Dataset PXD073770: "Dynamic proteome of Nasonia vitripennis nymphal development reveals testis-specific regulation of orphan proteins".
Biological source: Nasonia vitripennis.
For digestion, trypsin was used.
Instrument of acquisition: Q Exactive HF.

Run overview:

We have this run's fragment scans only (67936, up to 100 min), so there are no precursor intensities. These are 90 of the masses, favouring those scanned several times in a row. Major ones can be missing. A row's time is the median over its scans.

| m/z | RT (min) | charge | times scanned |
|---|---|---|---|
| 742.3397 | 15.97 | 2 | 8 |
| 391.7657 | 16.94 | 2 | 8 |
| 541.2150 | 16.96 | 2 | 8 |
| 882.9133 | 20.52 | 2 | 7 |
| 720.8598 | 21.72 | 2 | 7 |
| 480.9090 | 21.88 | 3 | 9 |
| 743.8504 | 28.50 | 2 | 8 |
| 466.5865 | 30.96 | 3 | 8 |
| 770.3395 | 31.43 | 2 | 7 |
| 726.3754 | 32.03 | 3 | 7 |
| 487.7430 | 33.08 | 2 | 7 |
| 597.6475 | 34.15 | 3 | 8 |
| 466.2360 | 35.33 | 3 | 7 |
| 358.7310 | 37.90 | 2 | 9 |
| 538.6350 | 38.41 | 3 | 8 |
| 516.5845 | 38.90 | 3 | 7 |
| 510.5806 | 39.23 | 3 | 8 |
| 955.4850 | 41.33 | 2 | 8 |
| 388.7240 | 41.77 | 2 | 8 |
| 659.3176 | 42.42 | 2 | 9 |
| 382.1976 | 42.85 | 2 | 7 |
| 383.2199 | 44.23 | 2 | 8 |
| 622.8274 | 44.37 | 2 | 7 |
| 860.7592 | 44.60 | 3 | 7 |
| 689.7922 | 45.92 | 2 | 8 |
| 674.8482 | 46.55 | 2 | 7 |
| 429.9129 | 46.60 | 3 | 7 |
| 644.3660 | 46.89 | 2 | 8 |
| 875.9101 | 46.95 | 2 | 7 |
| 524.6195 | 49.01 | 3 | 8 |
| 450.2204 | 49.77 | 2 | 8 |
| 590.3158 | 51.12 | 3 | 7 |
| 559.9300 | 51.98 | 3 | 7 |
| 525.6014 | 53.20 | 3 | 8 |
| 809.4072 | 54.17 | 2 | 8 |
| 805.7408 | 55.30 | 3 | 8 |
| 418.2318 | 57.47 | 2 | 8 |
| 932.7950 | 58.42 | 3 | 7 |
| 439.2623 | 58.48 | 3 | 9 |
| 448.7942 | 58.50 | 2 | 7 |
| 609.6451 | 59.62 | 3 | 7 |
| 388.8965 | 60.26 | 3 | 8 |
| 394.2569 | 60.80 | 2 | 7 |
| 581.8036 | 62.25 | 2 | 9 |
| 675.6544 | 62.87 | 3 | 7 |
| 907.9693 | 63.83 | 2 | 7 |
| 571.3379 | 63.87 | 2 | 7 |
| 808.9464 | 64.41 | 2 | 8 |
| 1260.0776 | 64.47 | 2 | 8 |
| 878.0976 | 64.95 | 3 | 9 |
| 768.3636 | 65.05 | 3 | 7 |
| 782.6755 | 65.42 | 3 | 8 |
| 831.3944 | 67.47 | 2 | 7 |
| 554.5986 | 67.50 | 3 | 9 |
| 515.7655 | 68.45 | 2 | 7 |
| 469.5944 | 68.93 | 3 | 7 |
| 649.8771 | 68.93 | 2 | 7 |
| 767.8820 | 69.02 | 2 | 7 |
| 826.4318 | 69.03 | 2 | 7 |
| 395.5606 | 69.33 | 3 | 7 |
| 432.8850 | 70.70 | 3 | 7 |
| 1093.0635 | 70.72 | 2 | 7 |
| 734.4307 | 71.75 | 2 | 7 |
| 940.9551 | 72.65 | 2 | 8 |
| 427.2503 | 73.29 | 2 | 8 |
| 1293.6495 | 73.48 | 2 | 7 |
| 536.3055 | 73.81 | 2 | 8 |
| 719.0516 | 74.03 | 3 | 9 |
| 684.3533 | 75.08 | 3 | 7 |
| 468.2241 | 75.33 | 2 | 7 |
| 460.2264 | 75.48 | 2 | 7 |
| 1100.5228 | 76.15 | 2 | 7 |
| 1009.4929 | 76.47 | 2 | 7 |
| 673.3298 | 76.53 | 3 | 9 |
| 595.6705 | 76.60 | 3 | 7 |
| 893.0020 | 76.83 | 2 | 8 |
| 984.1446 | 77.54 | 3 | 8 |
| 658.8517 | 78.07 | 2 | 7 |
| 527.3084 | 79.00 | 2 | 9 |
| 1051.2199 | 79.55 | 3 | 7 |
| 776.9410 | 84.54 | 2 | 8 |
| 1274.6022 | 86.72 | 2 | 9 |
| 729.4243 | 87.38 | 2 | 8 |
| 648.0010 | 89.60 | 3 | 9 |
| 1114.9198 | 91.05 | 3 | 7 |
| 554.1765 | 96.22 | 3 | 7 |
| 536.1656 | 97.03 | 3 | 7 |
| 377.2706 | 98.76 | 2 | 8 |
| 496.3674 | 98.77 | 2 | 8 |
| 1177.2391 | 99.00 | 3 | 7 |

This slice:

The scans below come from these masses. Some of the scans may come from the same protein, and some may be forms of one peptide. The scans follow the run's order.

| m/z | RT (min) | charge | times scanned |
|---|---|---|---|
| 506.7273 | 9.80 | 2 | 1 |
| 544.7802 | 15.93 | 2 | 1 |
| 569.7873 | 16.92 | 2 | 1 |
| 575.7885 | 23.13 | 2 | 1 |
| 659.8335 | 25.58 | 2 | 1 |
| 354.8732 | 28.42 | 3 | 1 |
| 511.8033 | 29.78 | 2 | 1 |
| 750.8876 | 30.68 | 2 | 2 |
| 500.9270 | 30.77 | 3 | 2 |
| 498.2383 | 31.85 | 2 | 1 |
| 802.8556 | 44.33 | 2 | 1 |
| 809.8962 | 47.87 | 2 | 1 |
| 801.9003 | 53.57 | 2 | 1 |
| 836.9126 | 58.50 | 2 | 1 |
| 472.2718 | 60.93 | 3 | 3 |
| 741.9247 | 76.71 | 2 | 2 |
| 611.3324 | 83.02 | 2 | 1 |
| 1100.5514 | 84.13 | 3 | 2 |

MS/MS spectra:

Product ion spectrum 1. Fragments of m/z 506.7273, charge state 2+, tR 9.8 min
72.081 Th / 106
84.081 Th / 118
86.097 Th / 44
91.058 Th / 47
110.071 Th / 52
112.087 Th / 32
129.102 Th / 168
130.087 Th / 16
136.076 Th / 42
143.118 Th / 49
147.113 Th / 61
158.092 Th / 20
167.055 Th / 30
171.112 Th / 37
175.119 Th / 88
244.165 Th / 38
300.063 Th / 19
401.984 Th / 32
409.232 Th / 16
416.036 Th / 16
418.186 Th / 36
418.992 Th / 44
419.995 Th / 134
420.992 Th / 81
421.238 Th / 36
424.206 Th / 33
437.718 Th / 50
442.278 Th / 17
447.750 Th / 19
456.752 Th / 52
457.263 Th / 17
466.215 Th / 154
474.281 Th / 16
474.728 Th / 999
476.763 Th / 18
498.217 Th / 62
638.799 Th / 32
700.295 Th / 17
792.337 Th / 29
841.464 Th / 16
Ion assignments: no ion series assigned
Likeliest peptide: unknown

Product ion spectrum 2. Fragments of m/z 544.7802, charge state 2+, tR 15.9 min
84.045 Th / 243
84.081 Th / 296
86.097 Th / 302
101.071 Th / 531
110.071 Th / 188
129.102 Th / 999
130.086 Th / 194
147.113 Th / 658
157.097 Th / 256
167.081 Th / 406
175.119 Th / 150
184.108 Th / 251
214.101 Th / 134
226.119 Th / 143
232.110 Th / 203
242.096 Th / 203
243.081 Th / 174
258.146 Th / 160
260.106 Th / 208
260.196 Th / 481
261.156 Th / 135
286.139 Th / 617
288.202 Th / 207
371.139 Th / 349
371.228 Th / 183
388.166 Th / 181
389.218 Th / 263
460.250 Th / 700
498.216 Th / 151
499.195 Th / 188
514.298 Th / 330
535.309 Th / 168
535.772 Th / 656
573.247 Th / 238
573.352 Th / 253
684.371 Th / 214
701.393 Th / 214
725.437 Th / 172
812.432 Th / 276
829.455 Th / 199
Ion assignments:
y1 147.113
y3 389.218
y4 460.250
y6 701.393
y7 829.455
b2 260.106
b3 388.166
y1-H2O 129.102
y1-NH3 130.086
y2-NH3 258.146
y6-NH3 684.371
y7-NH3 812.432
b2-H2O 242.096
b2-NH3 243.081
b3-NH3 371.139
b4-H2O 498.216
b4-NH3 499.195
a1 101.071
a2 232.110
prec-H2O++ 535.772
imm(Q-NH3) 84.045
imm(K-NH3) 84.081
imm(L/I) 86.097
Likeliest peptide: QMQQIANQK
Probability: 99%

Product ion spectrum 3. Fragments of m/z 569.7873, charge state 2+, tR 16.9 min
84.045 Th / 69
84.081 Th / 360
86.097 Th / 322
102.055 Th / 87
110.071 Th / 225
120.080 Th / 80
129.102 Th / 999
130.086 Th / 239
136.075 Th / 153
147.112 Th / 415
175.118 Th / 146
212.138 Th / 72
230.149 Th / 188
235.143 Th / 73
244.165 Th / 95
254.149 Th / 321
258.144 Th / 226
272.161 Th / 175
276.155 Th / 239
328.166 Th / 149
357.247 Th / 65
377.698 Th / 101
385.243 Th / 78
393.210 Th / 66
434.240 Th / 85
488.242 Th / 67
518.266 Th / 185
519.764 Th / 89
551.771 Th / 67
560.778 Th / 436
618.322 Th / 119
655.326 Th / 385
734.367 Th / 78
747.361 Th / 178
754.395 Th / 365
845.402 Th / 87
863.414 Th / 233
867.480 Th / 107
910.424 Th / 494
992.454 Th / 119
Ion assignments:
y1 147.112
y2 276.155
b3 272.161
b7 734.367
b8 863.414
b9 992.454
y1-H2O 129.102
y1-NH3 130.086
y2-H2O 258.144
b3-H2O 254.149
b8-H2O 845.402
a3 244.165
prec-H2O++ 560.778
imm(E-H2O) 84.045
imm(K-NH3) 84.081
imm(L/I) 86.097
imm(E) 102.055
imm(F) 120.080
Likeliest peptide: LTGESVFEEK
Probability: 99%

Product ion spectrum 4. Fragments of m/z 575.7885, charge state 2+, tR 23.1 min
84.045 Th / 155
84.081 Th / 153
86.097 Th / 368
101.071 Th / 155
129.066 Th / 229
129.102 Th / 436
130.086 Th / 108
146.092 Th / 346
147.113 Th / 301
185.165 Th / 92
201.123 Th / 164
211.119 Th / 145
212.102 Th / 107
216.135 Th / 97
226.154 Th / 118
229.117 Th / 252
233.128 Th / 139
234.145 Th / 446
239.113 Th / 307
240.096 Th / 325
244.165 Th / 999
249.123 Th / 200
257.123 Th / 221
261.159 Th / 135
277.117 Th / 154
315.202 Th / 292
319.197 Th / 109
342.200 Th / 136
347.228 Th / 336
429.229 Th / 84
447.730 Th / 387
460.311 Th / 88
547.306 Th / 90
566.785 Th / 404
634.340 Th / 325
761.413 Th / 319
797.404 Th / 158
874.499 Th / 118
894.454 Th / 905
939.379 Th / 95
Ion assignments:
y1 147.113
y3 319.197
y5 547.306
y6 634.340
y7 797.404
y8 894.454
y8++ 447.730
b2 257.123
y1-H2O 129.102
y1-NH3 130.086
y2-NH3 201.123
b2-H2O 239.113
b2-NH3 240.096
a1 101.071
prec-H2O++ 566.785
imm(E-H2O) 84.045
imm(K-NH3) 84.081
Likeliest peptide: QQPYSVETAK
Probability: 99%

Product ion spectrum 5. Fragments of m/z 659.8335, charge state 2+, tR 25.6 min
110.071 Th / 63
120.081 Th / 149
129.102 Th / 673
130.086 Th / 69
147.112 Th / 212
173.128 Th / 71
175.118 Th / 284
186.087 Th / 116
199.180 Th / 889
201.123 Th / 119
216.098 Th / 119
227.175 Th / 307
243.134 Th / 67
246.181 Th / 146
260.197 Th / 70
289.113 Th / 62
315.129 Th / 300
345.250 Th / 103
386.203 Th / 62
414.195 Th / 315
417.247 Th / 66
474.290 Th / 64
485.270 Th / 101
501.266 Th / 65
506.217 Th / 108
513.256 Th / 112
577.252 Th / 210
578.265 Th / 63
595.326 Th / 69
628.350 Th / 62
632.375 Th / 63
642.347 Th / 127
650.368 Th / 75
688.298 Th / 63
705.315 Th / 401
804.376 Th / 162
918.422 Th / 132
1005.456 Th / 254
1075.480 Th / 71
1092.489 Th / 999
Ion assignments:
y4 506.217
y5 577.252
y6 705.315
y7 804.376
y8 918.422
y9 1005.456
y10 1092.489
b2 227.175
a2 199.180
internal IS-CO 173.128
internal IS 201.123
internal SSN 289.113
internal VQAS 386.203
Likeliest peptide: LISSNVQASRDE
Probability: 99%

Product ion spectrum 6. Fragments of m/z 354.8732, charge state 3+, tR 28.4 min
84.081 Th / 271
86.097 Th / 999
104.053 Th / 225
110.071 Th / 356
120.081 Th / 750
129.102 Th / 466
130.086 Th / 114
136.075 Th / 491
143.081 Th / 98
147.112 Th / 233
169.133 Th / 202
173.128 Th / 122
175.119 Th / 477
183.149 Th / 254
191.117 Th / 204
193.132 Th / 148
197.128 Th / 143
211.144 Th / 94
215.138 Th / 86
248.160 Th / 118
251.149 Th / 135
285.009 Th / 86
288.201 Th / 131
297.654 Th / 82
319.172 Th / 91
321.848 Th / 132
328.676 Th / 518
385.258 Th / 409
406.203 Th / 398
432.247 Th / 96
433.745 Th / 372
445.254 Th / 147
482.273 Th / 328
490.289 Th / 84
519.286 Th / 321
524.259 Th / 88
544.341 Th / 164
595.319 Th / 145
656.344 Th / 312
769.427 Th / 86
Ion assignments:
y1 175.119
y3 319.172
y4 406.203
y5 519.286
y6 656.344
y6++ 328.676
y7 769.427
y8++ 433.745
y9++ 482.273
y9+++ 321.848
b2 197.128
a2 169.133
internal PI-CO 183.149
internal PI 211.144
internal IH 251.149
internal PPIH 445.254
imm(L/I) 86.097
imm(H) 110.071
Likeliest peptide: VPPIHLSGSR
Probability: 99%

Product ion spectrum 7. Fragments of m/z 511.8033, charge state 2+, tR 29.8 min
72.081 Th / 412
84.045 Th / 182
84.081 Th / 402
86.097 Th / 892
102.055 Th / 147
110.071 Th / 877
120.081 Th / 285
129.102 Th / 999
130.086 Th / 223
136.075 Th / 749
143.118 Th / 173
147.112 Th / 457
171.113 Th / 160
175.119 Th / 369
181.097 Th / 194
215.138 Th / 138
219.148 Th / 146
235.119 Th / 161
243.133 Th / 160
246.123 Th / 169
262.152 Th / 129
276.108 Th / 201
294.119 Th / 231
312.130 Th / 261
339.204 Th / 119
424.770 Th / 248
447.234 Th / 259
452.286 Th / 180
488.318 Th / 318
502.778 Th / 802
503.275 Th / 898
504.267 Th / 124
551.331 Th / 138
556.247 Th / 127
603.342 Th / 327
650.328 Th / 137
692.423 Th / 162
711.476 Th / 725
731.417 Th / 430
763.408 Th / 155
Ion assignments:
y1 147.112
y7 711.476
y8++ 424.770
b3 312.130
b7 650.328
b8 763.408
y1-H2O 129.102
y1-NH3 130.086
b3-H2O 294.119
internal PAGL 339.204
internal PAGLL 452.286
imm(K-NH3) 84.081
imm(L/I) 86.097
imm(H) 110.071
Likeliest peptide: SSHPAGLLLK
Probability: 99%

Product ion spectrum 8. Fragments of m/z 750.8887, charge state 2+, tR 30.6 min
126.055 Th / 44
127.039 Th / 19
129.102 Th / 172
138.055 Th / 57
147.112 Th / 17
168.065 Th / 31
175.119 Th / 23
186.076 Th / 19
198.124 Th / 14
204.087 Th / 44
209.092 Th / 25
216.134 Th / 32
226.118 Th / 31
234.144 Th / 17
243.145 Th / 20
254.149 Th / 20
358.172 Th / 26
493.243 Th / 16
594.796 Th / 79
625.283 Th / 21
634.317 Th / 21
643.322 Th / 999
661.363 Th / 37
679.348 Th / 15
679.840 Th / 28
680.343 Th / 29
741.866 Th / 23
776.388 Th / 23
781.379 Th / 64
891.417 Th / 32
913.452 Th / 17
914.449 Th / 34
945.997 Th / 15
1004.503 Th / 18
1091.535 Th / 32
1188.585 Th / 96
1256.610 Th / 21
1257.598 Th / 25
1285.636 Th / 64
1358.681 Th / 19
Ion assignments:
y1 175.119
y6 661.363
y7 776.388
y8 891.417
y9 1004.503
y10 1091.535
y11 1188.585
y11++ 594.796
y12 1285.636
y12++ 643.322
b2 216.134
y12-H2O++ 634.317
b2-H2O 198.124
internal PPSIDD 625.283
Likeliest peptide: SKPPSIDDTQLGSR
Probability: 99%

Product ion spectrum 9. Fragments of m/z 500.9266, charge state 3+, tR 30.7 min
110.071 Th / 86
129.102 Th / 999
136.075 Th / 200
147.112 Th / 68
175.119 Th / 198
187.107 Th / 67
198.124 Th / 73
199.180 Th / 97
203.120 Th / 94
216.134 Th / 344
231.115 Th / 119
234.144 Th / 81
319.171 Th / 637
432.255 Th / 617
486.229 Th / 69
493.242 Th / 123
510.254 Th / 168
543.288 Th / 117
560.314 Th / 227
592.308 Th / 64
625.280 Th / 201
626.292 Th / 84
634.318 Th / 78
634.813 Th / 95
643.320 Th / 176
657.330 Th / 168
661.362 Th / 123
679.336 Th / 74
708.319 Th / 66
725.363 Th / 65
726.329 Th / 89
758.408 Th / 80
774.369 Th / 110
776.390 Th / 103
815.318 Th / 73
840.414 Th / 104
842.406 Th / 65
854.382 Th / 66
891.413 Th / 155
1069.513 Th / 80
The same neutral mass as scan 8, in a different charge state and at about the same time. The peaks in common include scan 8's b2, y1, y6, y7, y8 and y12++.
Ion assignments:
y1 175.119
y3 319.171
y4 432.255
y5 560.314
y6 661.362
y7 776.390
y8 891.413
y12++ 643.320
b2 216.134
b8 840.414
b10 1069.513
y5-NH3 543.288
y12-H2O++ 634.318
y12-NH3++ 634.813
b2-H2O 198.124
internal PPSID 510.254
internal PPSIDD 625.280
Likeliest peptide: SKPPSIDDTQLGSR
Probability: 98%

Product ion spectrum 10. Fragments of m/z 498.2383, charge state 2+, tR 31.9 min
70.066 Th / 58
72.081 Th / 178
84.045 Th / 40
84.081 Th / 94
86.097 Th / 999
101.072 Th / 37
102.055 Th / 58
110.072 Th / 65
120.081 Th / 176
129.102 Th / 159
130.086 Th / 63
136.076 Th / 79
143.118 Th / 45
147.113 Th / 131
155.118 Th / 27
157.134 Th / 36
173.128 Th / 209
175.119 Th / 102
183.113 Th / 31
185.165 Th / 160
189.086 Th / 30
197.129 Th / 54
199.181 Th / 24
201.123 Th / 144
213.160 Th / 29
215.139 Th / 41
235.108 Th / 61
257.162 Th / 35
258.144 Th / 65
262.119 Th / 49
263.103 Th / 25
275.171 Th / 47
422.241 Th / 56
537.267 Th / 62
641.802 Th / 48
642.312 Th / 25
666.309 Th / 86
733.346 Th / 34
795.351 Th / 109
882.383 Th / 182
Ion assignments:
y1 147.113
y2 275.171
y3 422.241
y4 537.267
y5 666.309
y6 795.351
y7 882.383
b2 201.123
y1-H2O 129.102
y1-NH3 130.086
y2-H2O 257.162
y2-NH3 258.144
b2-H2O 183.113
a2 173.128
internal DF-CO 235.108
internal DF 263.103
imm(E-H2O) 84.045
imm(K-NH3) 84.081
imm(L/I) 86.097
imm(Q) 101.072
imm(E) 102.055
imm(F) 120.081
Likeliest peptide: LSEEDFQK
Probability: 99%

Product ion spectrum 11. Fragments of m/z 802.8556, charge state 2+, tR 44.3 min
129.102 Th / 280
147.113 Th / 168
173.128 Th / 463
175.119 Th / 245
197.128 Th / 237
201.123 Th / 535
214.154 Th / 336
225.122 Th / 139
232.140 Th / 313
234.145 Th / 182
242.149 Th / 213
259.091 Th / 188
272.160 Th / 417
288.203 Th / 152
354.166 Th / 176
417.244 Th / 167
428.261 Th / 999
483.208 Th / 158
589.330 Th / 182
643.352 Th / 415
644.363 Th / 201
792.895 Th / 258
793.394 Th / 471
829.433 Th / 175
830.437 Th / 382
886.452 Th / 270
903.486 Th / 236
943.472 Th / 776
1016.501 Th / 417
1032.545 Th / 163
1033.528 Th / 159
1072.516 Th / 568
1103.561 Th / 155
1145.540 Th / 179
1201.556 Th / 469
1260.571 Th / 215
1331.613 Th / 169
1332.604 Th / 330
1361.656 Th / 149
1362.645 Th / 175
Ion assignments:
y1 175.119
y2 232.140
y4 428.261
y6 643.352
y7 829.433
y8 886.452
y9 943.472
y10 1072.516
y11 1201.556
y12 1332.604
Likeliest peptide: GAGSMEEGGWSQPVGR
Probability: 90%
Probably co-isolated: SLAADEGEGEQVELR, 2+, precursor 801.89. Ions: b2 201.123, b3 272.160, y2 288.203, y3 417.244, y7 830.437, y9 1016.501, y10 1145.540, y11 1260.571, y12 1331.613

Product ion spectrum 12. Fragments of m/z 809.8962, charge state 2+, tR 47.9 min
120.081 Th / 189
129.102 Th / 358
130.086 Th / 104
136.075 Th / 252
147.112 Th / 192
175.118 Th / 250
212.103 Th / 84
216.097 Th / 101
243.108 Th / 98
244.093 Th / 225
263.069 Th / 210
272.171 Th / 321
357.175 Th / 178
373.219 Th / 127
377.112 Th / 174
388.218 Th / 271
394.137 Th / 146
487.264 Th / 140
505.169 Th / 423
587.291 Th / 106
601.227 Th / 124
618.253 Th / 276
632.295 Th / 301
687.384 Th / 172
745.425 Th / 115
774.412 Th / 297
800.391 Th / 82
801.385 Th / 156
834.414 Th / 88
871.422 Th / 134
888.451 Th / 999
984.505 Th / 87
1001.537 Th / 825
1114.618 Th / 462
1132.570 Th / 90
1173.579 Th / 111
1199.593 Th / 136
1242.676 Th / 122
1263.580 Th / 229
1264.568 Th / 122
Ion assignments:
y1 175.118
y2 272.171
y3 373.219
y4 487.264
y6 687.384
y7 774.412
y8 888.451
y9 1001.537
y10 1114.618
y11 1242.676
b2 263.069
b3 377.112
b4 505.169
b5 618.253
y8-NH3 871.422
y9-NH3 984.505
b5-NH3 601.227
prec-NH3++ 801.385
internal NT 216.097
internal NQ 243.108
Likeliest peptide: M[+15.9949]DNQLINSSLNTPR
Probability: 99%

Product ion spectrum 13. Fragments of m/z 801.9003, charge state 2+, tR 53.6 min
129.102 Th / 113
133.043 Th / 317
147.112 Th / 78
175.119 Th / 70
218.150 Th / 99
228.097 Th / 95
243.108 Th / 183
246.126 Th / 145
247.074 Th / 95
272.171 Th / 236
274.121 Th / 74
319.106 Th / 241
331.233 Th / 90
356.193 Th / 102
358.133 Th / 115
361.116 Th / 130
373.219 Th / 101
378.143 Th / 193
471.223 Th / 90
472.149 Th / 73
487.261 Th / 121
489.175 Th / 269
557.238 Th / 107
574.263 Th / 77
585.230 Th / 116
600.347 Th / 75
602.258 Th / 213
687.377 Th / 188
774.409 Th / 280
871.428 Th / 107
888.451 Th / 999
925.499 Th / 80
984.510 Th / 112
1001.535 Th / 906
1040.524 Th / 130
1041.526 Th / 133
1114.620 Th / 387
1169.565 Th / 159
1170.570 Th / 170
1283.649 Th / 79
Against scan 12, the neutral mass is about 15.99 Da lighter. Recurring here: scan 12's y2, y3, y4, y6, y7, y8, y9 and y10. Moved by the same mass: scan 12's b2 to 247.074, b3 to 361.116, b4 to 489.175, b5 to 602.258.
Ion assignments:
y1 175.119
y2 272.171
y3 373.219
y4 487.261
y5 600.347
y6 687.377
y7 774.409
y8 888.451
y9 1001.535
y10 1114.620
b2 247.074
b3 361.116
b4 489.175
b5 602.258
y3-NH3 356.193
y8-NH3 871.428
y9-NH3 984.510
b4-NH3 472.149
b5-NH3 585.230
a5 574.263
internal NQ 243.108
internal DNQ 358.133
Likeliest peptide: MDNQLINSSLNTPR
Probability: 99%
Probably co-isolated: SAC[+57.0215]LEDSGSYSIIAK, 2+, precursor 800.88. Ions: y1 147.112, y2 218.150, b3 319.106, y3 331.233, y9 925.499, y10 1040.524, y11 1169.565

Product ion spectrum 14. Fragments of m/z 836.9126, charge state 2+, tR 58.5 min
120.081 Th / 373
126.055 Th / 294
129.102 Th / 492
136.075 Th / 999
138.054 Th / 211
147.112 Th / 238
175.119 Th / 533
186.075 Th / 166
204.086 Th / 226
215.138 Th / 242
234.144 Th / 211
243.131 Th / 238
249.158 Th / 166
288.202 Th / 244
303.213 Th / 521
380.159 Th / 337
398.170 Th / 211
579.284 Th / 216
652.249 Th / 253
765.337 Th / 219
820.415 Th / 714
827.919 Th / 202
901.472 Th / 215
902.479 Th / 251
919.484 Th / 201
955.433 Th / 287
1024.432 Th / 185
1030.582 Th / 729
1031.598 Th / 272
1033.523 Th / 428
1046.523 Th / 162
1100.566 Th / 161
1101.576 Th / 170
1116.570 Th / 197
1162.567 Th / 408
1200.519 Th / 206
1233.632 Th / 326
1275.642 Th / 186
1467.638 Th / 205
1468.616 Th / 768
Ion assignments:
y1 175.119
y2 303.213
y7 820.415
y8 919.484
y9 1033.523
y10 1162.567
y11 1275.642
b3 398.170
y8-H2O 901.472
b3-H2O 380.159
internal LE-CO 215.138
internal LE 243.131
imm(F) 120.081
imm(Y) 136.075
Likeliest peptide: FSYLENVSSDLDKR
Probability: 99%

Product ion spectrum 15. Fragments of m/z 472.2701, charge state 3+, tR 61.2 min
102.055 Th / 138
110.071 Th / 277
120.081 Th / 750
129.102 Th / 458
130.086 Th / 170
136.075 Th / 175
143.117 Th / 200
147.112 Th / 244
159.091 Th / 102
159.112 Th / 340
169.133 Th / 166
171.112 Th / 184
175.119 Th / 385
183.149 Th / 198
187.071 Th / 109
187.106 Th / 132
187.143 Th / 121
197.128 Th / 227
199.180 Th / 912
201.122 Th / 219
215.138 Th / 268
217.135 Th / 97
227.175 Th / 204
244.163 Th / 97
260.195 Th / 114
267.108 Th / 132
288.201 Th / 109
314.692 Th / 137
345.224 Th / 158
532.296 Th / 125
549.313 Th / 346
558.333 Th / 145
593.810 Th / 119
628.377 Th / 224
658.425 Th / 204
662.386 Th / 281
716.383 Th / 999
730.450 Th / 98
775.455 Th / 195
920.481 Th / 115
Ion assignments: no ion series assigned
Likeliest peptide: unknown

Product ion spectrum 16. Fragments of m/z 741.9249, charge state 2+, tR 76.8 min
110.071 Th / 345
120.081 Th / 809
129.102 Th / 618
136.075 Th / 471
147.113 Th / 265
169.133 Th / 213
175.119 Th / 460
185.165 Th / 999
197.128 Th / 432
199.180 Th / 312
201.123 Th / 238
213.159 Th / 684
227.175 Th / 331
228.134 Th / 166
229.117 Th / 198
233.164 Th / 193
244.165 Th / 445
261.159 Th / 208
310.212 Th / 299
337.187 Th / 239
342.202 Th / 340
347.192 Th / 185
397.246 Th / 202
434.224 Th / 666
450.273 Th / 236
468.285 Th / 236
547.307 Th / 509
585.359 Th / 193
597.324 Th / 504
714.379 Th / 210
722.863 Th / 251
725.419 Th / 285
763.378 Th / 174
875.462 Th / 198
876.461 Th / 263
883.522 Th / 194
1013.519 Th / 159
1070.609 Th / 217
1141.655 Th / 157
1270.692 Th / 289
Ion assignments:
y1 147.113
y2 244.165
y5 585.359
y10 1070.609
y11 1141.655
y12 1270.692
b2 213.159
b3 342.202
y1-H2O 129.102
a2 185.165
Likeliest peptide: IVEASGDLIIDIPK
Probability: 90%

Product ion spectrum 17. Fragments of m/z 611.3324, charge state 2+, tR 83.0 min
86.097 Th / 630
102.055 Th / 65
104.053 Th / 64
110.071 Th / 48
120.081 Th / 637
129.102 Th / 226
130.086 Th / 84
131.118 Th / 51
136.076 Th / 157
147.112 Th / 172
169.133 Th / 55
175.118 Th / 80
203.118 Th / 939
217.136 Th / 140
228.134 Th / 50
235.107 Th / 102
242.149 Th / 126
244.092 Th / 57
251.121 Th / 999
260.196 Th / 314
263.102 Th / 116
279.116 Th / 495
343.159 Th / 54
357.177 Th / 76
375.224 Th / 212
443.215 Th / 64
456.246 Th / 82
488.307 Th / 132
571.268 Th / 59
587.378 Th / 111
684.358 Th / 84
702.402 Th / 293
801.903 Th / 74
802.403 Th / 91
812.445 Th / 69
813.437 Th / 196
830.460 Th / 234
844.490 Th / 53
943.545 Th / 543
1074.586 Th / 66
Ion assignments:
y1 147.112
y2 260.196
y3 375.224
y4 488.307
y5 587.378
y6 702.402
y7 830.460
y8 943.545
y9 1074.586
b2 279.116
y1-H2O 129.102
y1-NH3 130.086
y7-H2O 812.445
y7-NH3 813.437
a2 251.121
internal LQ 242.149
internal QD 244.092
internal QDV 343.159
internal LQD 357.177
internal DVID 443.215
internal LQDV 456.246
imm(L/I) 86.097
imm(M) 104.053
imm(F) 120.081
Likeliest peptide: FMLQDVIDLK
Probability: 99%

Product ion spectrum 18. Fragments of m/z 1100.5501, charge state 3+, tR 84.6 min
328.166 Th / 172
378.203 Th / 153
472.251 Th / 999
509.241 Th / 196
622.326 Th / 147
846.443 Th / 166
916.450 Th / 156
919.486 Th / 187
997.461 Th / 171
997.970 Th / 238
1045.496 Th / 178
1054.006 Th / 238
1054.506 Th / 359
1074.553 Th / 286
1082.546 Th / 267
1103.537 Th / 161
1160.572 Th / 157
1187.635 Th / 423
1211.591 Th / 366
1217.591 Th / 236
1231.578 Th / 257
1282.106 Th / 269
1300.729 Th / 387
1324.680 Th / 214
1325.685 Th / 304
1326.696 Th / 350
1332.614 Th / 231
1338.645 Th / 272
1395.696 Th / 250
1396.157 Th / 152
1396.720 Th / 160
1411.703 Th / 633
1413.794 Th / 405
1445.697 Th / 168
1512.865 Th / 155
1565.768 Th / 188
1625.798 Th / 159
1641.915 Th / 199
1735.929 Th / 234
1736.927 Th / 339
Ion assignments:
y4 472.251
y8 916.450
y9 1045.496
y10 1231.578
y11 1332.614
y12 1445.697
y17++ 997.461
y18++ 1054.006
y19++ 1103.537
y20++ 1160.572
y21++ 1217.591
y22++ 1282.106
y23++ 1338.645
b4 509.241
b5 622.326
b3-H2O 328.166
b7-H2O 846.443
internal TYL 378.203
y17++ isotope 997.970
y18++ isotope 1054.506
Likeliest peptide: IMTYLLENNVLSNEAFLTWESNKDPAER with an M+2 precursor
Probability: 99%

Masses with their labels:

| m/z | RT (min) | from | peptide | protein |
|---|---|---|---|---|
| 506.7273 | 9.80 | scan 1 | no label | - |
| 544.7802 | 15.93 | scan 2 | QMQQIANQK | Eukaryotic translation initiation factor 4 gamma 3-like (A0A7M6UG08) |
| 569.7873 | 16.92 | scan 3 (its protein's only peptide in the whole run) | LTGESVFEEK | alpha-1,2-Mannosidase (A0A7M7T7M3) (rests on one peptide) |
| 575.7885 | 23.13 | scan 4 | QQPYSVETAK | Eukaryotic translation initiation factor 4 gamma 3-like (A0A7M6UG08) |
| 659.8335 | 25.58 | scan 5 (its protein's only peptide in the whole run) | LISSNVQASRDE | Large ribosomal subunit protein mL52 (A0A7M7G741) (rests on one peptide) |
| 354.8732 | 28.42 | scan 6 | VPPIHLSGSR | Eukaryotic translation initiation factor 4 gamma 3-like (A0A7M6UG08) |
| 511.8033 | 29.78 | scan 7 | SSHPAGLLLK | Eukaryotic translation initiation factor 4 gamma 3-like (A0A7M6UG08) |
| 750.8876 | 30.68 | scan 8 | SKPPSIDDTQLGSR | Eukaryotic translation initiation factor 4 gamma 3-like (A0A7M6UG08) |
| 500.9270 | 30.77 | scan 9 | SKPPSIDDTQLGSR | Eukaryotic translation initiation factor 4 gamma 3-like (A0A7M6UG08) |
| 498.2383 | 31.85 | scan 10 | LSEEDFQK | Eukaryotic translation initiation factor 4 gamma 3-like (A0A7M6UG08) |
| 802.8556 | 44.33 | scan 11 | GAGSMEEGGWSQPVGR | Eukaryotic translation initiation factor 4 gamma 3-like (A0A7M6UG08) |
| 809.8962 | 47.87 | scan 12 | M[+15.9949]DNQLINSSLNTPR | Eukaryotic translation initiation factor 4 gamma 3-like (A0A7M6UG08) |
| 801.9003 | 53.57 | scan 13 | MDNQLINSSLNTPR | Eukaryotic translation initiation factor 4 gamma 3-like (A0A7M6UG08) |
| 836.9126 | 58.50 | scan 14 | FSYLENVSSDLDKR | Eukaryotic translation initiation factor 4 gamma 3-like (A0A7M6UG08) |
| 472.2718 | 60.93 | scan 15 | no label | - |
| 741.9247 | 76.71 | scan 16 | IVEASGDLIIDIPK | Eukaryotic translation initiation factor 4 gamma 3-like (A0A7M6UG08) |
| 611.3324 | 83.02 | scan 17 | FMLQDVIDLK | Eukaryotic translation initiation factor 4 gamma 3-like (A0A7M6UG08) |
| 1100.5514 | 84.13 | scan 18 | IMTYLLENNVLSNEAFLTWESNKDPAER with an M+2 precursor | Eukaryotic translation initiation factor 4 gamma 3-like (A0A7M6UG08) |

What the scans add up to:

- Scans 2, 4, 6, 7, 8, 9, 10, 11, 12, 13, 14, 16, 17 and 18: 12 peptides of Eukaryotic translation initiation factor 4 gamma 3-like (A0A7M6UG08). These scans cover residues 535-543, 552-561, 589-602, 615-630, 633-642, 645-658, 674-697, 766-773, 852-865 and 1065-1102 of its 1131 residues.